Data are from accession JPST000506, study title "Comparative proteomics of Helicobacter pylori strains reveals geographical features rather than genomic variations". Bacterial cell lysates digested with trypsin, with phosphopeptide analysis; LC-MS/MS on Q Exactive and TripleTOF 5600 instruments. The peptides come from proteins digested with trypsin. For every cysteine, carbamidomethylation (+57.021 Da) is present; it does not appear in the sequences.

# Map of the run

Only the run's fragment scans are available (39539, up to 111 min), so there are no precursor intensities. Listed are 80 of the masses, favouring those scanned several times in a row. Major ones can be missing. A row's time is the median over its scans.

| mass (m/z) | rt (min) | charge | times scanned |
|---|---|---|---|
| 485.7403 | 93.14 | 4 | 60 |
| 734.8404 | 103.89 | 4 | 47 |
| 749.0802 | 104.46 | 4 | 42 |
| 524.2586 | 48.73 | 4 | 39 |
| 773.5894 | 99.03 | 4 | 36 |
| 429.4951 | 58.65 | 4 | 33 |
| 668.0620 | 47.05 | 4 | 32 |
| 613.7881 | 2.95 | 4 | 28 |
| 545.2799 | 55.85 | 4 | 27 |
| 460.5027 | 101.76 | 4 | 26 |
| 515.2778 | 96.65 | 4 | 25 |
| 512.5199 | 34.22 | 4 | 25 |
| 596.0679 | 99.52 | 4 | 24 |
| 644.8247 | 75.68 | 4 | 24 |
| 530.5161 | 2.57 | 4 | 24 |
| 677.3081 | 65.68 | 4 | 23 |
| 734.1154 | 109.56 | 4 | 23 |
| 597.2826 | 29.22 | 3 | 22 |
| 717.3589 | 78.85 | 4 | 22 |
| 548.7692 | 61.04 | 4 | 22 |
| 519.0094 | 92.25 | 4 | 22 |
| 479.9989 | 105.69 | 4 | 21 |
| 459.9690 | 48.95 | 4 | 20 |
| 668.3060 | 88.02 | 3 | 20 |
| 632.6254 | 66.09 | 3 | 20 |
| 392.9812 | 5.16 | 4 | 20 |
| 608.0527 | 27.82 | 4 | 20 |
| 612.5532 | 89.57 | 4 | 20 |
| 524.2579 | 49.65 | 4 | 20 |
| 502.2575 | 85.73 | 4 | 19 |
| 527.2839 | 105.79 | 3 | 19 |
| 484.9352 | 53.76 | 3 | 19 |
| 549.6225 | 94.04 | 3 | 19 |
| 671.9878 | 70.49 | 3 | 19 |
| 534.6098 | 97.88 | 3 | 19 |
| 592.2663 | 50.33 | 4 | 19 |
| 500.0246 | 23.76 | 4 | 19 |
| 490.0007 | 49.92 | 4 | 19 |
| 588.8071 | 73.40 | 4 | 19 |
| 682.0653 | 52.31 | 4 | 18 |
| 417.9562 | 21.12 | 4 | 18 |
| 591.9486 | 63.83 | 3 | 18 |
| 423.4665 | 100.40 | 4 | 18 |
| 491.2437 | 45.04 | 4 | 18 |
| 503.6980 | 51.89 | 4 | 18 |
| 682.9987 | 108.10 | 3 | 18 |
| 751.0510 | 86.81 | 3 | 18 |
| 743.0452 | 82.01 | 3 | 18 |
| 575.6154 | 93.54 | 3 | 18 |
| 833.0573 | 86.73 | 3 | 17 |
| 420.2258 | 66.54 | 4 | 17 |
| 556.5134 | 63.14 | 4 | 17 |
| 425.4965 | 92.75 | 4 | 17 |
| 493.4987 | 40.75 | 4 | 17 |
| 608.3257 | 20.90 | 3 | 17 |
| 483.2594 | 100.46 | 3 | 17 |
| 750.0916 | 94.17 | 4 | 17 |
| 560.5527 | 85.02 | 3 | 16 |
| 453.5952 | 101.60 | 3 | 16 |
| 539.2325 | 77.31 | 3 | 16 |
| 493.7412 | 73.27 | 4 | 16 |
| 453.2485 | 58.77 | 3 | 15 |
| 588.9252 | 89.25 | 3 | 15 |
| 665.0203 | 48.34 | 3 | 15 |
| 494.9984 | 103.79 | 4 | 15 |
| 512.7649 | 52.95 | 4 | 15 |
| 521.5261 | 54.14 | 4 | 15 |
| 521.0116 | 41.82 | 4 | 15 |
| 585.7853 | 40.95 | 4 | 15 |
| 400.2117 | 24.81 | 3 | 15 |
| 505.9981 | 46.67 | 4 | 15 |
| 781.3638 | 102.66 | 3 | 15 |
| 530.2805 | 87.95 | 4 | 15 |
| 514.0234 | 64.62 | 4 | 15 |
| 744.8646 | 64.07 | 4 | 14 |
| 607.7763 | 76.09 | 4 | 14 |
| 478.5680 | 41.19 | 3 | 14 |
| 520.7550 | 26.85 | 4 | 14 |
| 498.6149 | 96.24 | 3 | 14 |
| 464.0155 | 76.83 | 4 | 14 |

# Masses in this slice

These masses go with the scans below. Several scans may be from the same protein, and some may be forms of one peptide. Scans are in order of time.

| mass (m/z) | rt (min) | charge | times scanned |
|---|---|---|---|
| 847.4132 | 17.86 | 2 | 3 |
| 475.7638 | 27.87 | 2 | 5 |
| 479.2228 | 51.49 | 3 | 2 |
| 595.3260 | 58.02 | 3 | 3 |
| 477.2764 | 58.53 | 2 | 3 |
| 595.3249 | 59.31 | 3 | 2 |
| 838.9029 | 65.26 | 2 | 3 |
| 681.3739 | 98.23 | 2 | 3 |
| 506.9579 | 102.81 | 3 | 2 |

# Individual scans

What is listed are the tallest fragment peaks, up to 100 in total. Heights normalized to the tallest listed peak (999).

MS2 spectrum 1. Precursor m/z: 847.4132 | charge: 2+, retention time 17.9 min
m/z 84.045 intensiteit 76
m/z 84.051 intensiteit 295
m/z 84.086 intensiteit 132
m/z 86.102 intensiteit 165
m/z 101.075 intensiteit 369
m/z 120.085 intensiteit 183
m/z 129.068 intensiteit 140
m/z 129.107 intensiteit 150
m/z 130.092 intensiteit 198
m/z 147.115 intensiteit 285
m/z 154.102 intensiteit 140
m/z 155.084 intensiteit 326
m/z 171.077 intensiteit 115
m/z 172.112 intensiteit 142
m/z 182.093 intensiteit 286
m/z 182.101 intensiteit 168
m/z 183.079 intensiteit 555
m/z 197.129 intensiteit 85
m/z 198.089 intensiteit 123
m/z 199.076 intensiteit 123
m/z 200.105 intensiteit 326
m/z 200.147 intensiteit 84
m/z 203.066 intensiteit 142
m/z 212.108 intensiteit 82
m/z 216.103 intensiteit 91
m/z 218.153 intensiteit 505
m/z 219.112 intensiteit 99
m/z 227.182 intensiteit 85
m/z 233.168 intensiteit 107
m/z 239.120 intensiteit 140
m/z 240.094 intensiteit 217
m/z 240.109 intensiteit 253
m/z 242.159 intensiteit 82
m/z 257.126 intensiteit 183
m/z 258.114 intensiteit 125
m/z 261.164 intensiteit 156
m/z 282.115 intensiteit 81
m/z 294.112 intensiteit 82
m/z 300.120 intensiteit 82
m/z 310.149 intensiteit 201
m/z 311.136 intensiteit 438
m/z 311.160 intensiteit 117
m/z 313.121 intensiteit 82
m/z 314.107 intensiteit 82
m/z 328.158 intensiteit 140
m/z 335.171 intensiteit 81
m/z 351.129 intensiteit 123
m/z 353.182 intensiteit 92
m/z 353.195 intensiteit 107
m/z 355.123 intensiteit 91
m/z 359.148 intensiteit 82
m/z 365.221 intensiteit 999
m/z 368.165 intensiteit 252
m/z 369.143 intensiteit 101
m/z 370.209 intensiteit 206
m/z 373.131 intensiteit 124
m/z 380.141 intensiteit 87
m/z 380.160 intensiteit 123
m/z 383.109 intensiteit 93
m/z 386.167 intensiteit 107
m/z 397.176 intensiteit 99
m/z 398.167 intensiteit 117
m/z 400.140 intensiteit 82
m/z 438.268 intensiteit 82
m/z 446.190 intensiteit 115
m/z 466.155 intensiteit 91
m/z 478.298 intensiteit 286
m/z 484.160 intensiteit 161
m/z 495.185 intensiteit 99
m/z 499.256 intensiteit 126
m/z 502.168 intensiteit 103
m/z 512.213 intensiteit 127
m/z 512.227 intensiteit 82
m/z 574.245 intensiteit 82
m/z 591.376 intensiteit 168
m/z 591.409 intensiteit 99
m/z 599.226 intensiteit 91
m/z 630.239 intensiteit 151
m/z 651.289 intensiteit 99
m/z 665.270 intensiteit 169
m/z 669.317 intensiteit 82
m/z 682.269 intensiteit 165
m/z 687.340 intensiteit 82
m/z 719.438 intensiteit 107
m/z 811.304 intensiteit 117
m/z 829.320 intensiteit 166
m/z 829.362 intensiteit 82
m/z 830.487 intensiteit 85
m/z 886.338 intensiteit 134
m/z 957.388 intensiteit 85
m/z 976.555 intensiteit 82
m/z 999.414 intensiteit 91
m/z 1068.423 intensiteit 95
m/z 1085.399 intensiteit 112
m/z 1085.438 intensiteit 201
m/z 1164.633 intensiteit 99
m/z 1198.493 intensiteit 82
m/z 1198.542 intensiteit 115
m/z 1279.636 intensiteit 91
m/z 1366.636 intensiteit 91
Peak labels: 147.115 y1 +K, 218.153 y2 +A, 365.221 y3 +F, 478.298 y4 +I, 591.376 y5 +L, 719.438 y6 +Q, 976.555 y8 +EQ, 1164.633 y10 +ST, 1279.636 y11 +D, 1366.636 y12 +S, 200.105 b2 +QA, 328.158 b3 +Q, 830.487 y7-NH3, 182.093 b2-H2O, 183.079 b2-NH3, 310.149 b3-H2O, 311.136 b3-NH3, 397.176 b4-H2O, 398.167 b4-NH3, 512.213 b5-H2O, 599.226 b6-H2O, 829.320 b8-H2O, 957.388 b9-H2O, 1085.438 b10-H2O, 1198.542 b11-H2O, 172.112 a2, 370.209 internal QQL, 386.167 internal EQQ, 446.190 internal STEQ, 499.256 internal EQQL, 84.045 E-H2O immonium
Peptide matches: {"QAQSDSTEQQLIFAK": "99%"}
Source protein: Efflux transporter periplasmic adaptor subunit (B0X69_03405, A0A2A6T680)

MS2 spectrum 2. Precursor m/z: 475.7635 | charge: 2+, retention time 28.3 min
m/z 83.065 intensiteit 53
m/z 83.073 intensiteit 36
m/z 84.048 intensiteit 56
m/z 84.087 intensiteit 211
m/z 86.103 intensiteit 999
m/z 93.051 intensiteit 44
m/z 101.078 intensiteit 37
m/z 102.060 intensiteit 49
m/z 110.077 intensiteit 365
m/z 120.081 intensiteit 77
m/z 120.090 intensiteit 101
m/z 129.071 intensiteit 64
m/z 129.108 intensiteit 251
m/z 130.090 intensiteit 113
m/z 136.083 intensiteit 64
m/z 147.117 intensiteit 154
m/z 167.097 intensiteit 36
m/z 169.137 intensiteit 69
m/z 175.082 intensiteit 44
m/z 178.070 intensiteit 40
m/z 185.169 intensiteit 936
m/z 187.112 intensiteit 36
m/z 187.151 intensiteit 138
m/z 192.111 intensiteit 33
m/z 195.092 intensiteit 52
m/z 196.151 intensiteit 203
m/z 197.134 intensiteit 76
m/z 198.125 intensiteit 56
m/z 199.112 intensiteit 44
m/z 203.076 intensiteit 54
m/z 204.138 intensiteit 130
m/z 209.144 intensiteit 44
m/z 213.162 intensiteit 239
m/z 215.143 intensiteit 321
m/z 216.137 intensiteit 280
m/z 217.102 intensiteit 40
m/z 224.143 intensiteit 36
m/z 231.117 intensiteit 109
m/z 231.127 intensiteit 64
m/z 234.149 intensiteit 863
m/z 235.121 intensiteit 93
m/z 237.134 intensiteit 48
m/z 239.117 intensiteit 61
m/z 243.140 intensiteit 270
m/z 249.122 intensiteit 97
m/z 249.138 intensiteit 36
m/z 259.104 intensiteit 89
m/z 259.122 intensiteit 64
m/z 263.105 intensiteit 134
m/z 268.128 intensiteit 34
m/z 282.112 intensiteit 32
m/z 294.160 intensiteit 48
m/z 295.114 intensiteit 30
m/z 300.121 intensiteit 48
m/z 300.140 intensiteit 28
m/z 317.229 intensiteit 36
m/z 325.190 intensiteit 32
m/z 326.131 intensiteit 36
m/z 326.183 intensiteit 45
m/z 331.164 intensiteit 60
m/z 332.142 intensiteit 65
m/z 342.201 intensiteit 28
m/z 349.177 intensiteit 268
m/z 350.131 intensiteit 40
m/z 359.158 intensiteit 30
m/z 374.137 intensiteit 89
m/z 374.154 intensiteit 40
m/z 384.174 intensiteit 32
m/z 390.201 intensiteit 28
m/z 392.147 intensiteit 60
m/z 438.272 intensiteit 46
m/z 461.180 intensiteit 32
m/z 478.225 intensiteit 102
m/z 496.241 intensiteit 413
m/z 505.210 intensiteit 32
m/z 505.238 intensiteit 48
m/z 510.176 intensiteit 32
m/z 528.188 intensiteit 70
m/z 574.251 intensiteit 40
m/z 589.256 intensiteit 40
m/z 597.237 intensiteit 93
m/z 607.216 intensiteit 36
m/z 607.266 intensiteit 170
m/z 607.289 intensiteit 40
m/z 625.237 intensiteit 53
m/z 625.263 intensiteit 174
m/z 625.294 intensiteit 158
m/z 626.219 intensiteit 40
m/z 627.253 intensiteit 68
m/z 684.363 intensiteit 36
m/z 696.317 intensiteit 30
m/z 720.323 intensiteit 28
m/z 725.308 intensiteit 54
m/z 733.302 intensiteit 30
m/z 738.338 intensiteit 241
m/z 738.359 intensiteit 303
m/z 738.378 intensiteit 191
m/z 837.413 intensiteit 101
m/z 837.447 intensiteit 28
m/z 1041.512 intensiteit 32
Peak labels: 147.117 y1 +K, 234.149 y2 +S, 349.177 y3 +D, 496.241 y4 +F, 625.294 y5 +E, 738.359 y6 +I, 837.447 y7 +V, 213.162 b2 +LV, 130.090 y1-NH3, 216.137 y2-H2O, 331.164 y3-H2O, 332.142 y3-NH3, 478.225 y4-H2O, 607.266 y5-H2O, 185.169 a2, 342.201 internal VIE, 374.137 internal EFD-H2O, 392.147 internal EFD, 505.238 internal IEFD, 84.048 E-H2O immonium, 120.081 F immonium
Peptide matches: {"LVIEFDSK": "99%"}
Source protein: Efflux transporter periplasmic adaptor subunit (B0X69_03405, A0A2A6T680)

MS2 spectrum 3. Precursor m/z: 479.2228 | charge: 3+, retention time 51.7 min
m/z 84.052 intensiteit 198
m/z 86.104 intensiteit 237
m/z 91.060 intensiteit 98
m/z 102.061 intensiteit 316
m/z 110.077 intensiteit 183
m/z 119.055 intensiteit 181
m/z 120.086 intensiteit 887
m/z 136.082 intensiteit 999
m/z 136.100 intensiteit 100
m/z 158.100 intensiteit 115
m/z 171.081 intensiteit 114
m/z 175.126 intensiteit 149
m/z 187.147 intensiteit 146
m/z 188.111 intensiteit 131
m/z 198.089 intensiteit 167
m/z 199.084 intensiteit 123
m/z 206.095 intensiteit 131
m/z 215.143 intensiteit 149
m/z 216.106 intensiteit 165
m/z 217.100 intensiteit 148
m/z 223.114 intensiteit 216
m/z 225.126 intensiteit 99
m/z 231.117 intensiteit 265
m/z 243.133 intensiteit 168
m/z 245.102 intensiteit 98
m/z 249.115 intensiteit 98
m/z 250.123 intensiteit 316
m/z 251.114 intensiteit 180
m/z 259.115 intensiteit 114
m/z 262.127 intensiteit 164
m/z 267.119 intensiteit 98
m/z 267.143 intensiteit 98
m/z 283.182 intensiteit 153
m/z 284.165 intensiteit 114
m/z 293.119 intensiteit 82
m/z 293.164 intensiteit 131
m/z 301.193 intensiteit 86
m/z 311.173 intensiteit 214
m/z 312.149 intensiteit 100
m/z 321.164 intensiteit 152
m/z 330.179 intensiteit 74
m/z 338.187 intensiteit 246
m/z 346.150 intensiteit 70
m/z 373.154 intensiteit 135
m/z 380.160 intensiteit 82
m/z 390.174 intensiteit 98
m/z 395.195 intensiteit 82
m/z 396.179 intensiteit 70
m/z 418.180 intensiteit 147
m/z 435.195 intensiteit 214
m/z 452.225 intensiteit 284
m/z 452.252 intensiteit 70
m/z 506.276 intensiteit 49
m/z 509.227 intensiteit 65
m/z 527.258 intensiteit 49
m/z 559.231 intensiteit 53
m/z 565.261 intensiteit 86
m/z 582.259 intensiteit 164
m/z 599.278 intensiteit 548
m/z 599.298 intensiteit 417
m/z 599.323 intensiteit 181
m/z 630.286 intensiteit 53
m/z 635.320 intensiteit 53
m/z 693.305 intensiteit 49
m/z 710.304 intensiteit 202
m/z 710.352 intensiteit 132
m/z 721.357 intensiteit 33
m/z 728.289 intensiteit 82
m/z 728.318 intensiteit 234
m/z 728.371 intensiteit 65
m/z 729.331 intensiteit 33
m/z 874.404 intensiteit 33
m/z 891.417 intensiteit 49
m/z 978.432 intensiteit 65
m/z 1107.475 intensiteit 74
Peak labels: 175.126 y1 +R, 338.187 y2 +Y, 452.225 y3 +N, 599.298 y4 +F, 728.318 y5 +E, 891.417 y6 +Y, 978.432 y7 +S, 1107.475 y8 +E, 216.106 b2 +NT, 321.164 y2-NH3, 435.195 y3-NH3, 582.259 y4-NH3, 710.304 y5-H2O, 874.404 y6-NH3, 198.089 b2-H2O, 311.173 b3-H2O, 312.149 b3-NH3, 527.258 b5-H2O, 188.111 a2, 301.193 a3, 729.331 y5 isotope
Peptide matches: {"NTLESYEFNYR": "99%"}
Source protein: Efflux transporter periplasmic adaptor subunit (B0X69_03405, A0A2A6T680)

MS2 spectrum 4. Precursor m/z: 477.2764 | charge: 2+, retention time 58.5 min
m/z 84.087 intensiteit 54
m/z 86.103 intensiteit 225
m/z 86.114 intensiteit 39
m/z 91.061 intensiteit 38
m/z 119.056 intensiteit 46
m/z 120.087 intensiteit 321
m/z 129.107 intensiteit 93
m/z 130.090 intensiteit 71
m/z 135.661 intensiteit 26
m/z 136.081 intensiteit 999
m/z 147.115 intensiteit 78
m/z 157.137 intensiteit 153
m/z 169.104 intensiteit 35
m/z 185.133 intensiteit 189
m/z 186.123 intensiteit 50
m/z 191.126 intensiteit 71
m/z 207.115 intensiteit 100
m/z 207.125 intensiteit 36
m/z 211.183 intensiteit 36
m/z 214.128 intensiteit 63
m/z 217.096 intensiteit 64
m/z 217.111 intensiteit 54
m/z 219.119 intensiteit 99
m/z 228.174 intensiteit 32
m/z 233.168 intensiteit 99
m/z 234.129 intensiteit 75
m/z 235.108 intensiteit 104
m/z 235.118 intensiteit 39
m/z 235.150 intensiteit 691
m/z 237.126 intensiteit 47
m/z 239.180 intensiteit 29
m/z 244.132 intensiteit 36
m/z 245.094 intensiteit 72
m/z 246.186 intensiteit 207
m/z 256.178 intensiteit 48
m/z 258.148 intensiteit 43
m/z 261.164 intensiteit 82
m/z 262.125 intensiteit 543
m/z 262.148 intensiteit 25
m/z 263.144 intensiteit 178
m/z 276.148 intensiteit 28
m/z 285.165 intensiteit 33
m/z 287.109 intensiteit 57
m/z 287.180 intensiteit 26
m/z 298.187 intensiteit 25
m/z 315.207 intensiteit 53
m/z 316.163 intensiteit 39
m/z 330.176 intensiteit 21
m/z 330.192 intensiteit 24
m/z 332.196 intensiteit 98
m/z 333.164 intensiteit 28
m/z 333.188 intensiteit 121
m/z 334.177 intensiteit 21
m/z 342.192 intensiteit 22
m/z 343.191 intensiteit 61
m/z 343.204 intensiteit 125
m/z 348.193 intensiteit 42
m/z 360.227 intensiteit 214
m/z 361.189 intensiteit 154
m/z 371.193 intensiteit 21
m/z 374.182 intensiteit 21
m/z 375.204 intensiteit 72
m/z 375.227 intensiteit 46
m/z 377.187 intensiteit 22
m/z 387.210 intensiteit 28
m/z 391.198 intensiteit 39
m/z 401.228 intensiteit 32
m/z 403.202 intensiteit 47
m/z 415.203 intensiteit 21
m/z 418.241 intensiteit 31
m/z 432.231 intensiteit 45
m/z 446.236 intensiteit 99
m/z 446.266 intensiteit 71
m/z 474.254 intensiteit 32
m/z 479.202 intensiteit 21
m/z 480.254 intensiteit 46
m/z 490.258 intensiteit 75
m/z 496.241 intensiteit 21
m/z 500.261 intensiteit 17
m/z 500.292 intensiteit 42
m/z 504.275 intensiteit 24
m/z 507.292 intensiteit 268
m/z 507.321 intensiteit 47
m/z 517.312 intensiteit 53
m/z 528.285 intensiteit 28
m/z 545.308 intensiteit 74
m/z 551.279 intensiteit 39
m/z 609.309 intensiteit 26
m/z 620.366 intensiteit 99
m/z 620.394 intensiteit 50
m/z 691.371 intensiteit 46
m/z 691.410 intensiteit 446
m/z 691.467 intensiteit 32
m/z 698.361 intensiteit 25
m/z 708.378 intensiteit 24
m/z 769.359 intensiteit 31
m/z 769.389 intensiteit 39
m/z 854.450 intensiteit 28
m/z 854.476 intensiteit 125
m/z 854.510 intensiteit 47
Peak labels: 147.115 y1 +K, 246.186 y2 +V, 360.227 y3 +N, 507.292 y4 +F, 620.366 y5 +I, 691.410 y6 +A, 854.476 y7 +Y, 263.144 b2 +VY, 334.177 b3 +A, 708.378 b6 +IFN, 130.090 y1-NH3, 228.174 y2-H2O, 343.191 y3-NH3, 490.258 y4-NH3, 316.163 b3-H2O, 691.371 b6-NH3, 235.150 a2, 332.196 internal AIF, 348.193 internal YAI, 361.189 internal FNV, 375.204 internal IFN, 446.236 internal AIFN
Peptide matches: {"VYAIFNVK": "99%"}
Source protein: Efflux transporter periplasmic adaptor subunit (B0X69_03405, A0A2A6T680)

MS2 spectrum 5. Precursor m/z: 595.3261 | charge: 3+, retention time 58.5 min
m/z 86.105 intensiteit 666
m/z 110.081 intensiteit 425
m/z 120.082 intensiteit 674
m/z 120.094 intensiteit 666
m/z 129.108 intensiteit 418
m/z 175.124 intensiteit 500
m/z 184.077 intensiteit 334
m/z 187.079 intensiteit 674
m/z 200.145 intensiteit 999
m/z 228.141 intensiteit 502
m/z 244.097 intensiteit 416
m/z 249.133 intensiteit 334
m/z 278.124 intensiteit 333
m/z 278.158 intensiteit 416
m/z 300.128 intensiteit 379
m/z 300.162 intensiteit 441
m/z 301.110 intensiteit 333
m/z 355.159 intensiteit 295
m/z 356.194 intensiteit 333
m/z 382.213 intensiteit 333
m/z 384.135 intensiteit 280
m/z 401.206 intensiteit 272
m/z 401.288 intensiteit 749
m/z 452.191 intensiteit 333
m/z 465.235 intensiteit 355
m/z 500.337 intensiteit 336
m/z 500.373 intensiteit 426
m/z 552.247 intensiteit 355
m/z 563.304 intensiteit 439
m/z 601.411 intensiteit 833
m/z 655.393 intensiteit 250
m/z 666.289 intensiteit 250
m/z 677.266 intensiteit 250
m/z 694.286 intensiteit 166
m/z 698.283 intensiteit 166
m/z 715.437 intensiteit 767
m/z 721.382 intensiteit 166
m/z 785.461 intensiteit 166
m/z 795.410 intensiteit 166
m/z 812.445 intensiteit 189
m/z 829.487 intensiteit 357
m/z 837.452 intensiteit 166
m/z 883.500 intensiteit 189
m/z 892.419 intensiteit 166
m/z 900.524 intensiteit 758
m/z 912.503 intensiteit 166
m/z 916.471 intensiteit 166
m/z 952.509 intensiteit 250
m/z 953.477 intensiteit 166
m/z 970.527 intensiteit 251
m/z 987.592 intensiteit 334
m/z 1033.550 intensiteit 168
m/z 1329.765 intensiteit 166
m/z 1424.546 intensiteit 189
Peak labels: 175.124 y1 +R, 401.288 y3 +LL, 500.373 y4 +V, 601.411 y5 +T, 715.437 y6 +N, 829.487 y7 +N, 900.524 y8 +A, 987.592 y9 +S, 1329.765 y13, 228.141 b2 +NI, 356.194 b3 +Q, 812.445 y7-NH3, 883.500 y8-NH3, 970.527 y9-NH3, 563.304 y11-H2O(2+), 200.145 a2, 244.097 internal GEG
Peptide matches: {"NIQVGEGVSANNTVLLR": "99%"}
Source protein: Efflux transporter periplasmic adaptor subunit (B0X69_03405, A0A2A6T680)

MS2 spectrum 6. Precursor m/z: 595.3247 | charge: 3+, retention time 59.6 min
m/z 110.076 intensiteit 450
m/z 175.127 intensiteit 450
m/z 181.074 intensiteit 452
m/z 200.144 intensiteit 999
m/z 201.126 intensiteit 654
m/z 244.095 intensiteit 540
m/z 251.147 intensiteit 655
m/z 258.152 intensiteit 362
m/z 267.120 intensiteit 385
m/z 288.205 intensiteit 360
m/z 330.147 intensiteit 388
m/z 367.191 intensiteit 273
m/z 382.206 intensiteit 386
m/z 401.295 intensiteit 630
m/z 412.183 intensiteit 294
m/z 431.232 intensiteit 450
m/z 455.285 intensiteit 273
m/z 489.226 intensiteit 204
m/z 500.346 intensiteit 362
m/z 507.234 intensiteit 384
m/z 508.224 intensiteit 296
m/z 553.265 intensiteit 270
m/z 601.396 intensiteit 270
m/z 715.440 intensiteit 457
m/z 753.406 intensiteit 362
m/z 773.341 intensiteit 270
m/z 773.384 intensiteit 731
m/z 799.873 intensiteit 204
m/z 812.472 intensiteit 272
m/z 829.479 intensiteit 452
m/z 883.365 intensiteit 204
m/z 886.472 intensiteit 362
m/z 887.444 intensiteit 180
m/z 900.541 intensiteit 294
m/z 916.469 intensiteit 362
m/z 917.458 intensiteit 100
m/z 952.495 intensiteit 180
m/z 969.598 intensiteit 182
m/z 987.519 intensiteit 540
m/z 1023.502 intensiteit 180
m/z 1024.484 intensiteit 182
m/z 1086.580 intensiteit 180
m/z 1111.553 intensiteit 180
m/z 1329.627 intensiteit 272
The same precursor as scan 5. Recurring here: that scan's y3, y5, y6, y7 and y8.
Peak labels: 288.205 y2 +LR, 401.295 y3 +L, 500.346 y4 +V, 601.396 y5 +T, 715.440 y6 +N, 829.479 y7 +N, 900.541 y8 +A, 987.519 y9 +S, 1086.580 y10 +V, 812.472 y7-NH3, 200.144 a2, 244.095 internal GEG
Peptide matches: {"NIQVGEGVSANNTVLLR": "99%"}
Source protein: Efflux transporter periplasmic adaptor subunit (B0X69_03405, A0A2A6T680)

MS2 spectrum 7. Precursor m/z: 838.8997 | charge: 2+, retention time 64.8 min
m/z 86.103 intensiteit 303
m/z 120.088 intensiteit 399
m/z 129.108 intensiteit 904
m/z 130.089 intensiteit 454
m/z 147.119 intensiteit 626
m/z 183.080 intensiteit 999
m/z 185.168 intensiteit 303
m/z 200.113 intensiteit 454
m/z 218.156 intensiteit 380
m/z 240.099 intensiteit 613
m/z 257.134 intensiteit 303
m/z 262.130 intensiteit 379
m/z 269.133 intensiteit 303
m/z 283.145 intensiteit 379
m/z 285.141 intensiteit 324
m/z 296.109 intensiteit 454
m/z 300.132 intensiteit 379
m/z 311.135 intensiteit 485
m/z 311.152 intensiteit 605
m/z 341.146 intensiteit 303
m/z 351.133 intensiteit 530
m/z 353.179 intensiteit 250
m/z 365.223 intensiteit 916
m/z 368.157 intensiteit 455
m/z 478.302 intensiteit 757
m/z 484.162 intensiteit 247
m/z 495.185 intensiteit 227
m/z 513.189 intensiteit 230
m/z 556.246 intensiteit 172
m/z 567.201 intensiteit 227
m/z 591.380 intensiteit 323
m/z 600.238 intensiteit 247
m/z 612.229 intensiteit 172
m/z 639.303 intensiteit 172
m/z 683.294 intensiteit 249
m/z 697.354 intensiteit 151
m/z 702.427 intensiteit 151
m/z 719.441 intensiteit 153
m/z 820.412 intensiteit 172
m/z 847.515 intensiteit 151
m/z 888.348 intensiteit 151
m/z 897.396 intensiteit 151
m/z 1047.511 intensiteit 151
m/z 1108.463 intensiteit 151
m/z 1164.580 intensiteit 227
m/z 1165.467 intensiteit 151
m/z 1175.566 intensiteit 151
Against scan 1, the neutral mass is about 17.03 Da lighter. The peaks in common include scan 1's y2, y3, y4, y5 and y6. Moved by the same mass: scan 1's b2 to 183.080, b3 to 311.135.
Peak labels: 218.156 y2 +AK, 365.223 y3 +F, 478.302 y4 +I, 591.380 y5 +L, 719.441 y6 +Q, 847.515 y7 +Q, 1164.580 y10 +STE, 183.080 b2 +[Gln->pyro-Glu]-QA, 311.135 b3 +Q, 513.189 b5 +SD, 600.238 b6 +S, 130.089 y1-NH3, 702.427 y6-NH3, 495.185 b5-H2O, 283.145 a3
Peptide matches: {"[Gln->pyro-Glu]-QAQSDSTEQQLIFAK": "99%"}
Source protein: Efflux transporter periplasmic adaptor subunit (B0X69_03405, A0A2A6T680)

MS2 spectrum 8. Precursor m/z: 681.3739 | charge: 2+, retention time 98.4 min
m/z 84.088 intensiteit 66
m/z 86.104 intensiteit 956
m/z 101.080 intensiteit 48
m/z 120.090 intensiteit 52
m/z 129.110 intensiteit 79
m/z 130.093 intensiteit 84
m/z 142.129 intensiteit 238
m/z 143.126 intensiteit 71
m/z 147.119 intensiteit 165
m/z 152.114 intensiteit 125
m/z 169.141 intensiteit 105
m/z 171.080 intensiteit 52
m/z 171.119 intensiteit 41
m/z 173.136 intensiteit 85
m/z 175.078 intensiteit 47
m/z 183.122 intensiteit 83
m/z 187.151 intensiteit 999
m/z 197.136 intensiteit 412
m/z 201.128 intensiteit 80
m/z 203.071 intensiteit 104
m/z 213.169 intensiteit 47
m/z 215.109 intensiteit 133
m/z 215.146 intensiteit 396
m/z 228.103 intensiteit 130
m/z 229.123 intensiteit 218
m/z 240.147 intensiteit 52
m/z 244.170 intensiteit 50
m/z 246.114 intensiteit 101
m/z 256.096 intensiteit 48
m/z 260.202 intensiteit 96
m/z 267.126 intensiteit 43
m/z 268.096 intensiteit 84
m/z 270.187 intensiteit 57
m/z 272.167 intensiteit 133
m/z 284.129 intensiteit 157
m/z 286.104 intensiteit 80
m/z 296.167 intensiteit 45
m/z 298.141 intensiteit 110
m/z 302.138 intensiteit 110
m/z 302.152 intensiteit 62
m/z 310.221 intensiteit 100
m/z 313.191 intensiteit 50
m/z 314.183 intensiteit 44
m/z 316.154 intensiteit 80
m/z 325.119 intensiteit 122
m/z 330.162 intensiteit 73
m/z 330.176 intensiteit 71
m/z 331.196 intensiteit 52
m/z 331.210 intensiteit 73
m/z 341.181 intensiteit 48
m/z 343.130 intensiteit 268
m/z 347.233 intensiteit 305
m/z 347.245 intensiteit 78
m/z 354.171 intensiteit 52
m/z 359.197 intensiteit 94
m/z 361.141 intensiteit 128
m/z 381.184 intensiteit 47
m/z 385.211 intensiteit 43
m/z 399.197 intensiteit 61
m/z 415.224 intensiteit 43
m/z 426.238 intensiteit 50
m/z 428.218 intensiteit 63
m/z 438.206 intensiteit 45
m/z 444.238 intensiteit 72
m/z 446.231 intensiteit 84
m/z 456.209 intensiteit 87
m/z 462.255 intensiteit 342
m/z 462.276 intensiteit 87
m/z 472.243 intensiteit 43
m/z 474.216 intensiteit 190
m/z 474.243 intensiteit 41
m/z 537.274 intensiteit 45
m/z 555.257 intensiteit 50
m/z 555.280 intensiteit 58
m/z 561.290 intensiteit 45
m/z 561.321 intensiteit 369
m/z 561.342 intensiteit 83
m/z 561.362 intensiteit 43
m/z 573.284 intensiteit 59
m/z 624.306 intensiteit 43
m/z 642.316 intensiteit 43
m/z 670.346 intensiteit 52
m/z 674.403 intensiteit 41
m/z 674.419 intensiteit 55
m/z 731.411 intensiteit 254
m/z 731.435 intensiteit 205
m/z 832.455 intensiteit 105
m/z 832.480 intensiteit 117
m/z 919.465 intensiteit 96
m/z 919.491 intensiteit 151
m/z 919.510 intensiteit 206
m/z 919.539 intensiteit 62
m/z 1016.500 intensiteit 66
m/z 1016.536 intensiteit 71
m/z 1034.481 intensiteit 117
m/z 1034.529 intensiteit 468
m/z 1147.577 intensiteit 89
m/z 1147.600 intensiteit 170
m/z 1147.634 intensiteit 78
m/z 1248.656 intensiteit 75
Peak labels: 260.202 y2 +IK, 347.233 y3 +S, 462.255 y4 +D, 561.321 y5 +V, 674.403 y6 +I, 731.435 y7 +G, 832.480 y8 +T, 919.510 y9 +S, 1034.529 y10 +D, 1147.634 y11 +L, 1248.656 y12 +T, 215.146 b2 +LT, 444.238 y4-H2O, 1016.536 y10-H2O, 197.136 b2-H2O, 310.221 b3-H2O, 670.346 b7-H2O, 187.151 a2, 246.114 internal STG, 284.129 internal VDS-H2O, 298.141 internal LDS-H2O, 302.138 internal VDS, 316.154 internal LDS, 330.162 internal TLD, 359.197 internal STGI, 361.141 internal DSTG, 385.211 internal GIVD, 415.224 internal IVDS
Peptide matches: {"LTLDSTGIVDSIK": "99%"}
Source protein: Efflux transporter periplasmic adaptor subunit (B0X69_03405, A0A2A6T680)

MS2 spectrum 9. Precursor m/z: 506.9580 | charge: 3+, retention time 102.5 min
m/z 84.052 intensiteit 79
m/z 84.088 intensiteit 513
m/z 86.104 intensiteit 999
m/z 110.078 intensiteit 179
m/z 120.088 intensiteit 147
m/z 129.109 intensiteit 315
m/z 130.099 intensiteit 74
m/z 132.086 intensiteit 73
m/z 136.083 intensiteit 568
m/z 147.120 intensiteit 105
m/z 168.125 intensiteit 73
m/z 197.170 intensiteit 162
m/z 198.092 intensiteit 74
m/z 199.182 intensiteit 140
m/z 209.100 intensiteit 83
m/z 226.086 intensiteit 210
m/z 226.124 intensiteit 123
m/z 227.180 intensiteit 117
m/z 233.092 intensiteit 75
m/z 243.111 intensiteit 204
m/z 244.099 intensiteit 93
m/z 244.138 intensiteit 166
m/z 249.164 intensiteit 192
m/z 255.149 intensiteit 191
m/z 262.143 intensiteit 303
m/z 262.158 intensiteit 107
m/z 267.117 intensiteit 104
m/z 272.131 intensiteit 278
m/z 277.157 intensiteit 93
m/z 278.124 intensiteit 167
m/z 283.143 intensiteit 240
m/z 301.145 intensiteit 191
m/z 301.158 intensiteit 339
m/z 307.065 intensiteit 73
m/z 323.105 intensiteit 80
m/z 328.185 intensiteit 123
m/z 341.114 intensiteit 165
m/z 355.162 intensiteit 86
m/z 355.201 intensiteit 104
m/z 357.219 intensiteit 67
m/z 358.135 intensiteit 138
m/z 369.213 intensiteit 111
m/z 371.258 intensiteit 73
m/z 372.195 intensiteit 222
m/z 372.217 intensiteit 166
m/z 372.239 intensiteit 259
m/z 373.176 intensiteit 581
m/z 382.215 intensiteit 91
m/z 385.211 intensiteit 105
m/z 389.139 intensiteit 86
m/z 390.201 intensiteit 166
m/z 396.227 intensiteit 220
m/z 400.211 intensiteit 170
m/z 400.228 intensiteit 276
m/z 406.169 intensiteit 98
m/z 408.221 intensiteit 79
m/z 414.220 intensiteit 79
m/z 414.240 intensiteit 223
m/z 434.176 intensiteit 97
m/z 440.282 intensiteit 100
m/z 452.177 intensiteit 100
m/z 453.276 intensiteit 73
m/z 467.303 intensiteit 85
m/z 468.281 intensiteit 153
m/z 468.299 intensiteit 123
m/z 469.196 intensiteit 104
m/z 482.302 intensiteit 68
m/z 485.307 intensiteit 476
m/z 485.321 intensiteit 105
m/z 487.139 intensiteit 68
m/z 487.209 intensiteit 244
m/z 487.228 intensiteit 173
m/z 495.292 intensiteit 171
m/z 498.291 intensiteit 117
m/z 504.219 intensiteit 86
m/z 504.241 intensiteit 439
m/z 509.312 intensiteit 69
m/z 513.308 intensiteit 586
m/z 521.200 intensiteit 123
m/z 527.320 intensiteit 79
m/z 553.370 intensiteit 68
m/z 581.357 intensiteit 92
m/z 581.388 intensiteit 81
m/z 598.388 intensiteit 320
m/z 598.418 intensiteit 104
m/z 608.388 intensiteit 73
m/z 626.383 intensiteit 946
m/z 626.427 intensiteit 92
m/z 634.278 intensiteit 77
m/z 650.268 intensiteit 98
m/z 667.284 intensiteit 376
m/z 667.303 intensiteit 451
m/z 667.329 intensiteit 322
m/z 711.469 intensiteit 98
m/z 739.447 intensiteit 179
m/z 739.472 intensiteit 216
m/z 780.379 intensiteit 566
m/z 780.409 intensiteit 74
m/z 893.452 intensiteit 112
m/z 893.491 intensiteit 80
Peak labels: 262.143 y2 +DK, 390.201 y3 +Q, 504.241 y4 +N, 667.303 y5 +Y, 780.379 y6 +L, 893.491 y7 +L, 301.145 b3 +KGD, 400.211 b4 +V, 513.308 b5 +L, 626.383 b6 +L, 739.472 b7 +L, 244.138 y2-H2O, 372.195 y3-H2O, 373.176 y3-NH3, 487.209 y4-NH3, 650.268 y5-NH3, 283.143 b3-H2O, 382.215 b4-H2O, 495.292 b5-H2O, 608.388 b6-H2O, 485.307 a5, 598.388 a6, 711.469 a7, 328.185 internal DVL, 358.135 internal NQD, 385.211 internal GDVL, 406.169 internal YNQ, 521.200 internal YNQD
Peptide matches: {"KGDVLLLLYNQDK": "99%"}
Source protein: Efflux transporter periplasmic adaptor subunit (B0X69_03405, A0A2A6T680)

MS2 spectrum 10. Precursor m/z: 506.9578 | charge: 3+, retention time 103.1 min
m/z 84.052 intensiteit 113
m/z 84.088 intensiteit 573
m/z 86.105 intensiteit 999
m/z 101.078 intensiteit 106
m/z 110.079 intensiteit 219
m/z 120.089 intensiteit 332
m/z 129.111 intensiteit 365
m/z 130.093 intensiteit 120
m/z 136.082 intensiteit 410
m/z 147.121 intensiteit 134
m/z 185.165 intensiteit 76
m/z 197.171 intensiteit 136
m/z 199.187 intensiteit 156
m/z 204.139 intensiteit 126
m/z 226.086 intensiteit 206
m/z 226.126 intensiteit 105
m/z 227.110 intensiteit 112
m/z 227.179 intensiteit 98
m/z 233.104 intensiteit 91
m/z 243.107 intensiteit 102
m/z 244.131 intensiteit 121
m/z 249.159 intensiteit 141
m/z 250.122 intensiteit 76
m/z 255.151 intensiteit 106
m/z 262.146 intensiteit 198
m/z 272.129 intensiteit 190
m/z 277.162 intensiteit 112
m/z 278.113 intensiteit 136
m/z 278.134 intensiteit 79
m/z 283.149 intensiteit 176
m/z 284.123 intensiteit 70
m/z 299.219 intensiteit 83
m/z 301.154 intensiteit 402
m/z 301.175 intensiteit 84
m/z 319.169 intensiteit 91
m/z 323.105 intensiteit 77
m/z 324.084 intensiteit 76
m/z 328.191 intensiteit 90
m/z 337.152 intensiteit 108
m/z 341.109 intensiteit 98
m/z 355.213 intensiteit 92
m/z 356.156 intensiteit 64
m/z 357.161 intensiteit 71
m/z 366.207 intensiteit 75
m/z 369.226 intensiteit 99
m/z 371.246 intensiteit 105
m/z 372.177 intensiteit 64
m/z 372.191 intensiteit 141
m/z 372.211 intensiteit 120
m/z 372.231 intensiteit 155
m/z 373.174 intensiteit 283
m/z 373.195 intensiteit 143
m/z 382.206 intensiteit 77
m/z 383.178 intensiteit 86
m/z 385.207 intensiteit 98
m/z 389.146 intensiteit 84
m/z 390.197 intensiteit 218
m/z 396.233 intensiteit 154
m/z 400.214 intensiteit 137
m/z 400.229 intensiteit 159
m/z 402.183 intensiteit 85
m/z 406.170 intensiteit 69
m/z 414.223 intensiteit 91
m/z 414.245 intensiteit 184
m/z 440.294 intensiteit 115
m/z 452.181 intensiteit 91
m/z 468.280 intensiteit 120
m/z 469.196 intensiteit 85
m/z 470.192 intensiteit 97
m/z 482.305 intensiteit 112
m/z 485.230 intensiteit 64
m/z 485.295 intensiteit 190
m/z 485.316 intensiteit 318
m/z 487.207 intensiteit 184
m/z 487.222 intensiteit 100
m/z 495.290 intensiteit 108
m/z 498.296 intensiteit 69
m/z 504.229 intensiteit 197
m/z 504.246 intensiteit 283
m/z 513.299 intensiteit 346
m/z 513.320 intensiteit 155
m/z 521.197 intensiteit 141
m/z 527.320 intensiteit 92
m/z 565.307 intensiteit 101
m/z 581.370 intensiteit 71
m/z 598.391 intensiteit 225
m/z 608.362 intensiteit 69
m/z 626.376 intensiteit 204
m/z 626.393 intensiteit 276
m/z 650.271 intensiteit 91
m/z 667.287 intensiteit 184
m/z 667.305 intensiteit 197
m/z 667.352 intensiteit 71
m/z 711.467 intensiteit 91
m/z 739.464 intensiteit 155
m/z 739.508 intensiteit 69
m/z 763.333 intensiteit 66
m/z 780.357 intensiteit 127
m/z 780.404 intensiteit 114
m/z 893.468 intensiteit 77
The same precursor as scan 9. Recurring here: scan 9's b4, b5, b6, b7, y2, y3, y4 and y5.
Peak labels: 262.146 y2 +DK, 390.197 y3 +Q, 504.246 y4 +N, 667.305 y5 +Y, 780.404 y6 +L, 893.468 y7 +L, 667.352 y11(2+), 301.154 b3 +KGD, 400.214 b4 +V, 513.299 b5 +L, 626.393 b6 +L, 739.464 b7 +L, 244.131 y2-H2O, 372.191 y3-H2O, 373.174 y3-NH3, 487.222 y4-NH3, 650.271 y5-NH3, 763.333 y6-NH3, 283.149 b3-H2O, 284.123 b3-NH3, 382.206 b4-H2O, 383.178 b4-NH3, 495.290 b5-H2O, 608.362 b6-H2O, 598.391 a6, 711.467 a7, 272.129 internal GDV, 328.191 internal DVL, 385.207 internal GDVL, 406.170 internal YNQ, 521.197 internal YNQD
Peptide matches: {"KGDVLLLLYNQDK": "99%"}
Source protein: Efflux transporter periplasmic adaptor subunit (B0X69_03405, A0A2A6T680)

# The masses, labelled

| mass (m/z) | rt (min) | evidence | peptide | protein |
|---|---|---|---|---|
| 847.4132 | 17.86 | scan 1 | QAQSDSTEQQLIFAK | Efflux transporter periplasmic adaptor subunit (A0A2A6T680) |
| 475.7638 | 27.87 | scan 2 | LVIEFDSK | Efflux transporter periplasmic adaptor subunit (A0A2A6T680) |
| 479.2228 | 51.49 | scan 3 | NTLESYEFNYR | Efflux transporter periplasmic adaptor subunit (A0A2A6T680) |
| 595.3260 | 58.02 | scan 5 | NIQVGEGVSANNTVLLR | Efflux transporter periplasmic adaptor subunit (A0A2A6T680) |
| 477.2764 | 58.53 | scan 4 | VYAIFNVK | Efflux transporter periplasmic adaptor subunit (A0A2A6T680) |
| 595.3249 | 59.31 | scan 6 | NIQVGEGVSANNTVLLR | Efflux transporter periplasmic adaptor subunit (A0A2A6T680) |
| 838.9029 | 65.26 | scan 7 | [Gln->pyro-Glu]-QAQSDSTEQQLIFAK | Efflux transporter periplasmic adaptor subunit (A0A2A6T680) |
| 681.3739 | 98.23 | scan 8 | LTLDSTGIVDSIK | Efflux transporter periplasmic adaptor subunit (A0A2A6T680) |
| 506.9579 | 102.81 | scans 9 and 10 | KGDVLLLLYNQDK | Efflux transporter periplasmic adaptor subunit (A0A2A6T680) |

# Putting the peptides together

- Scans 1, 2, 3, 4, 5, 6, 7, 8, 9 and 10: 7 peptides of Efflux transporter periplasmic adaptor subunit (B0X69_03405, A0A2A6T680). These scans cover residues 22-29, 36-48, 57-84, 100-110, 140-156 and 164-171 of its 234 residues.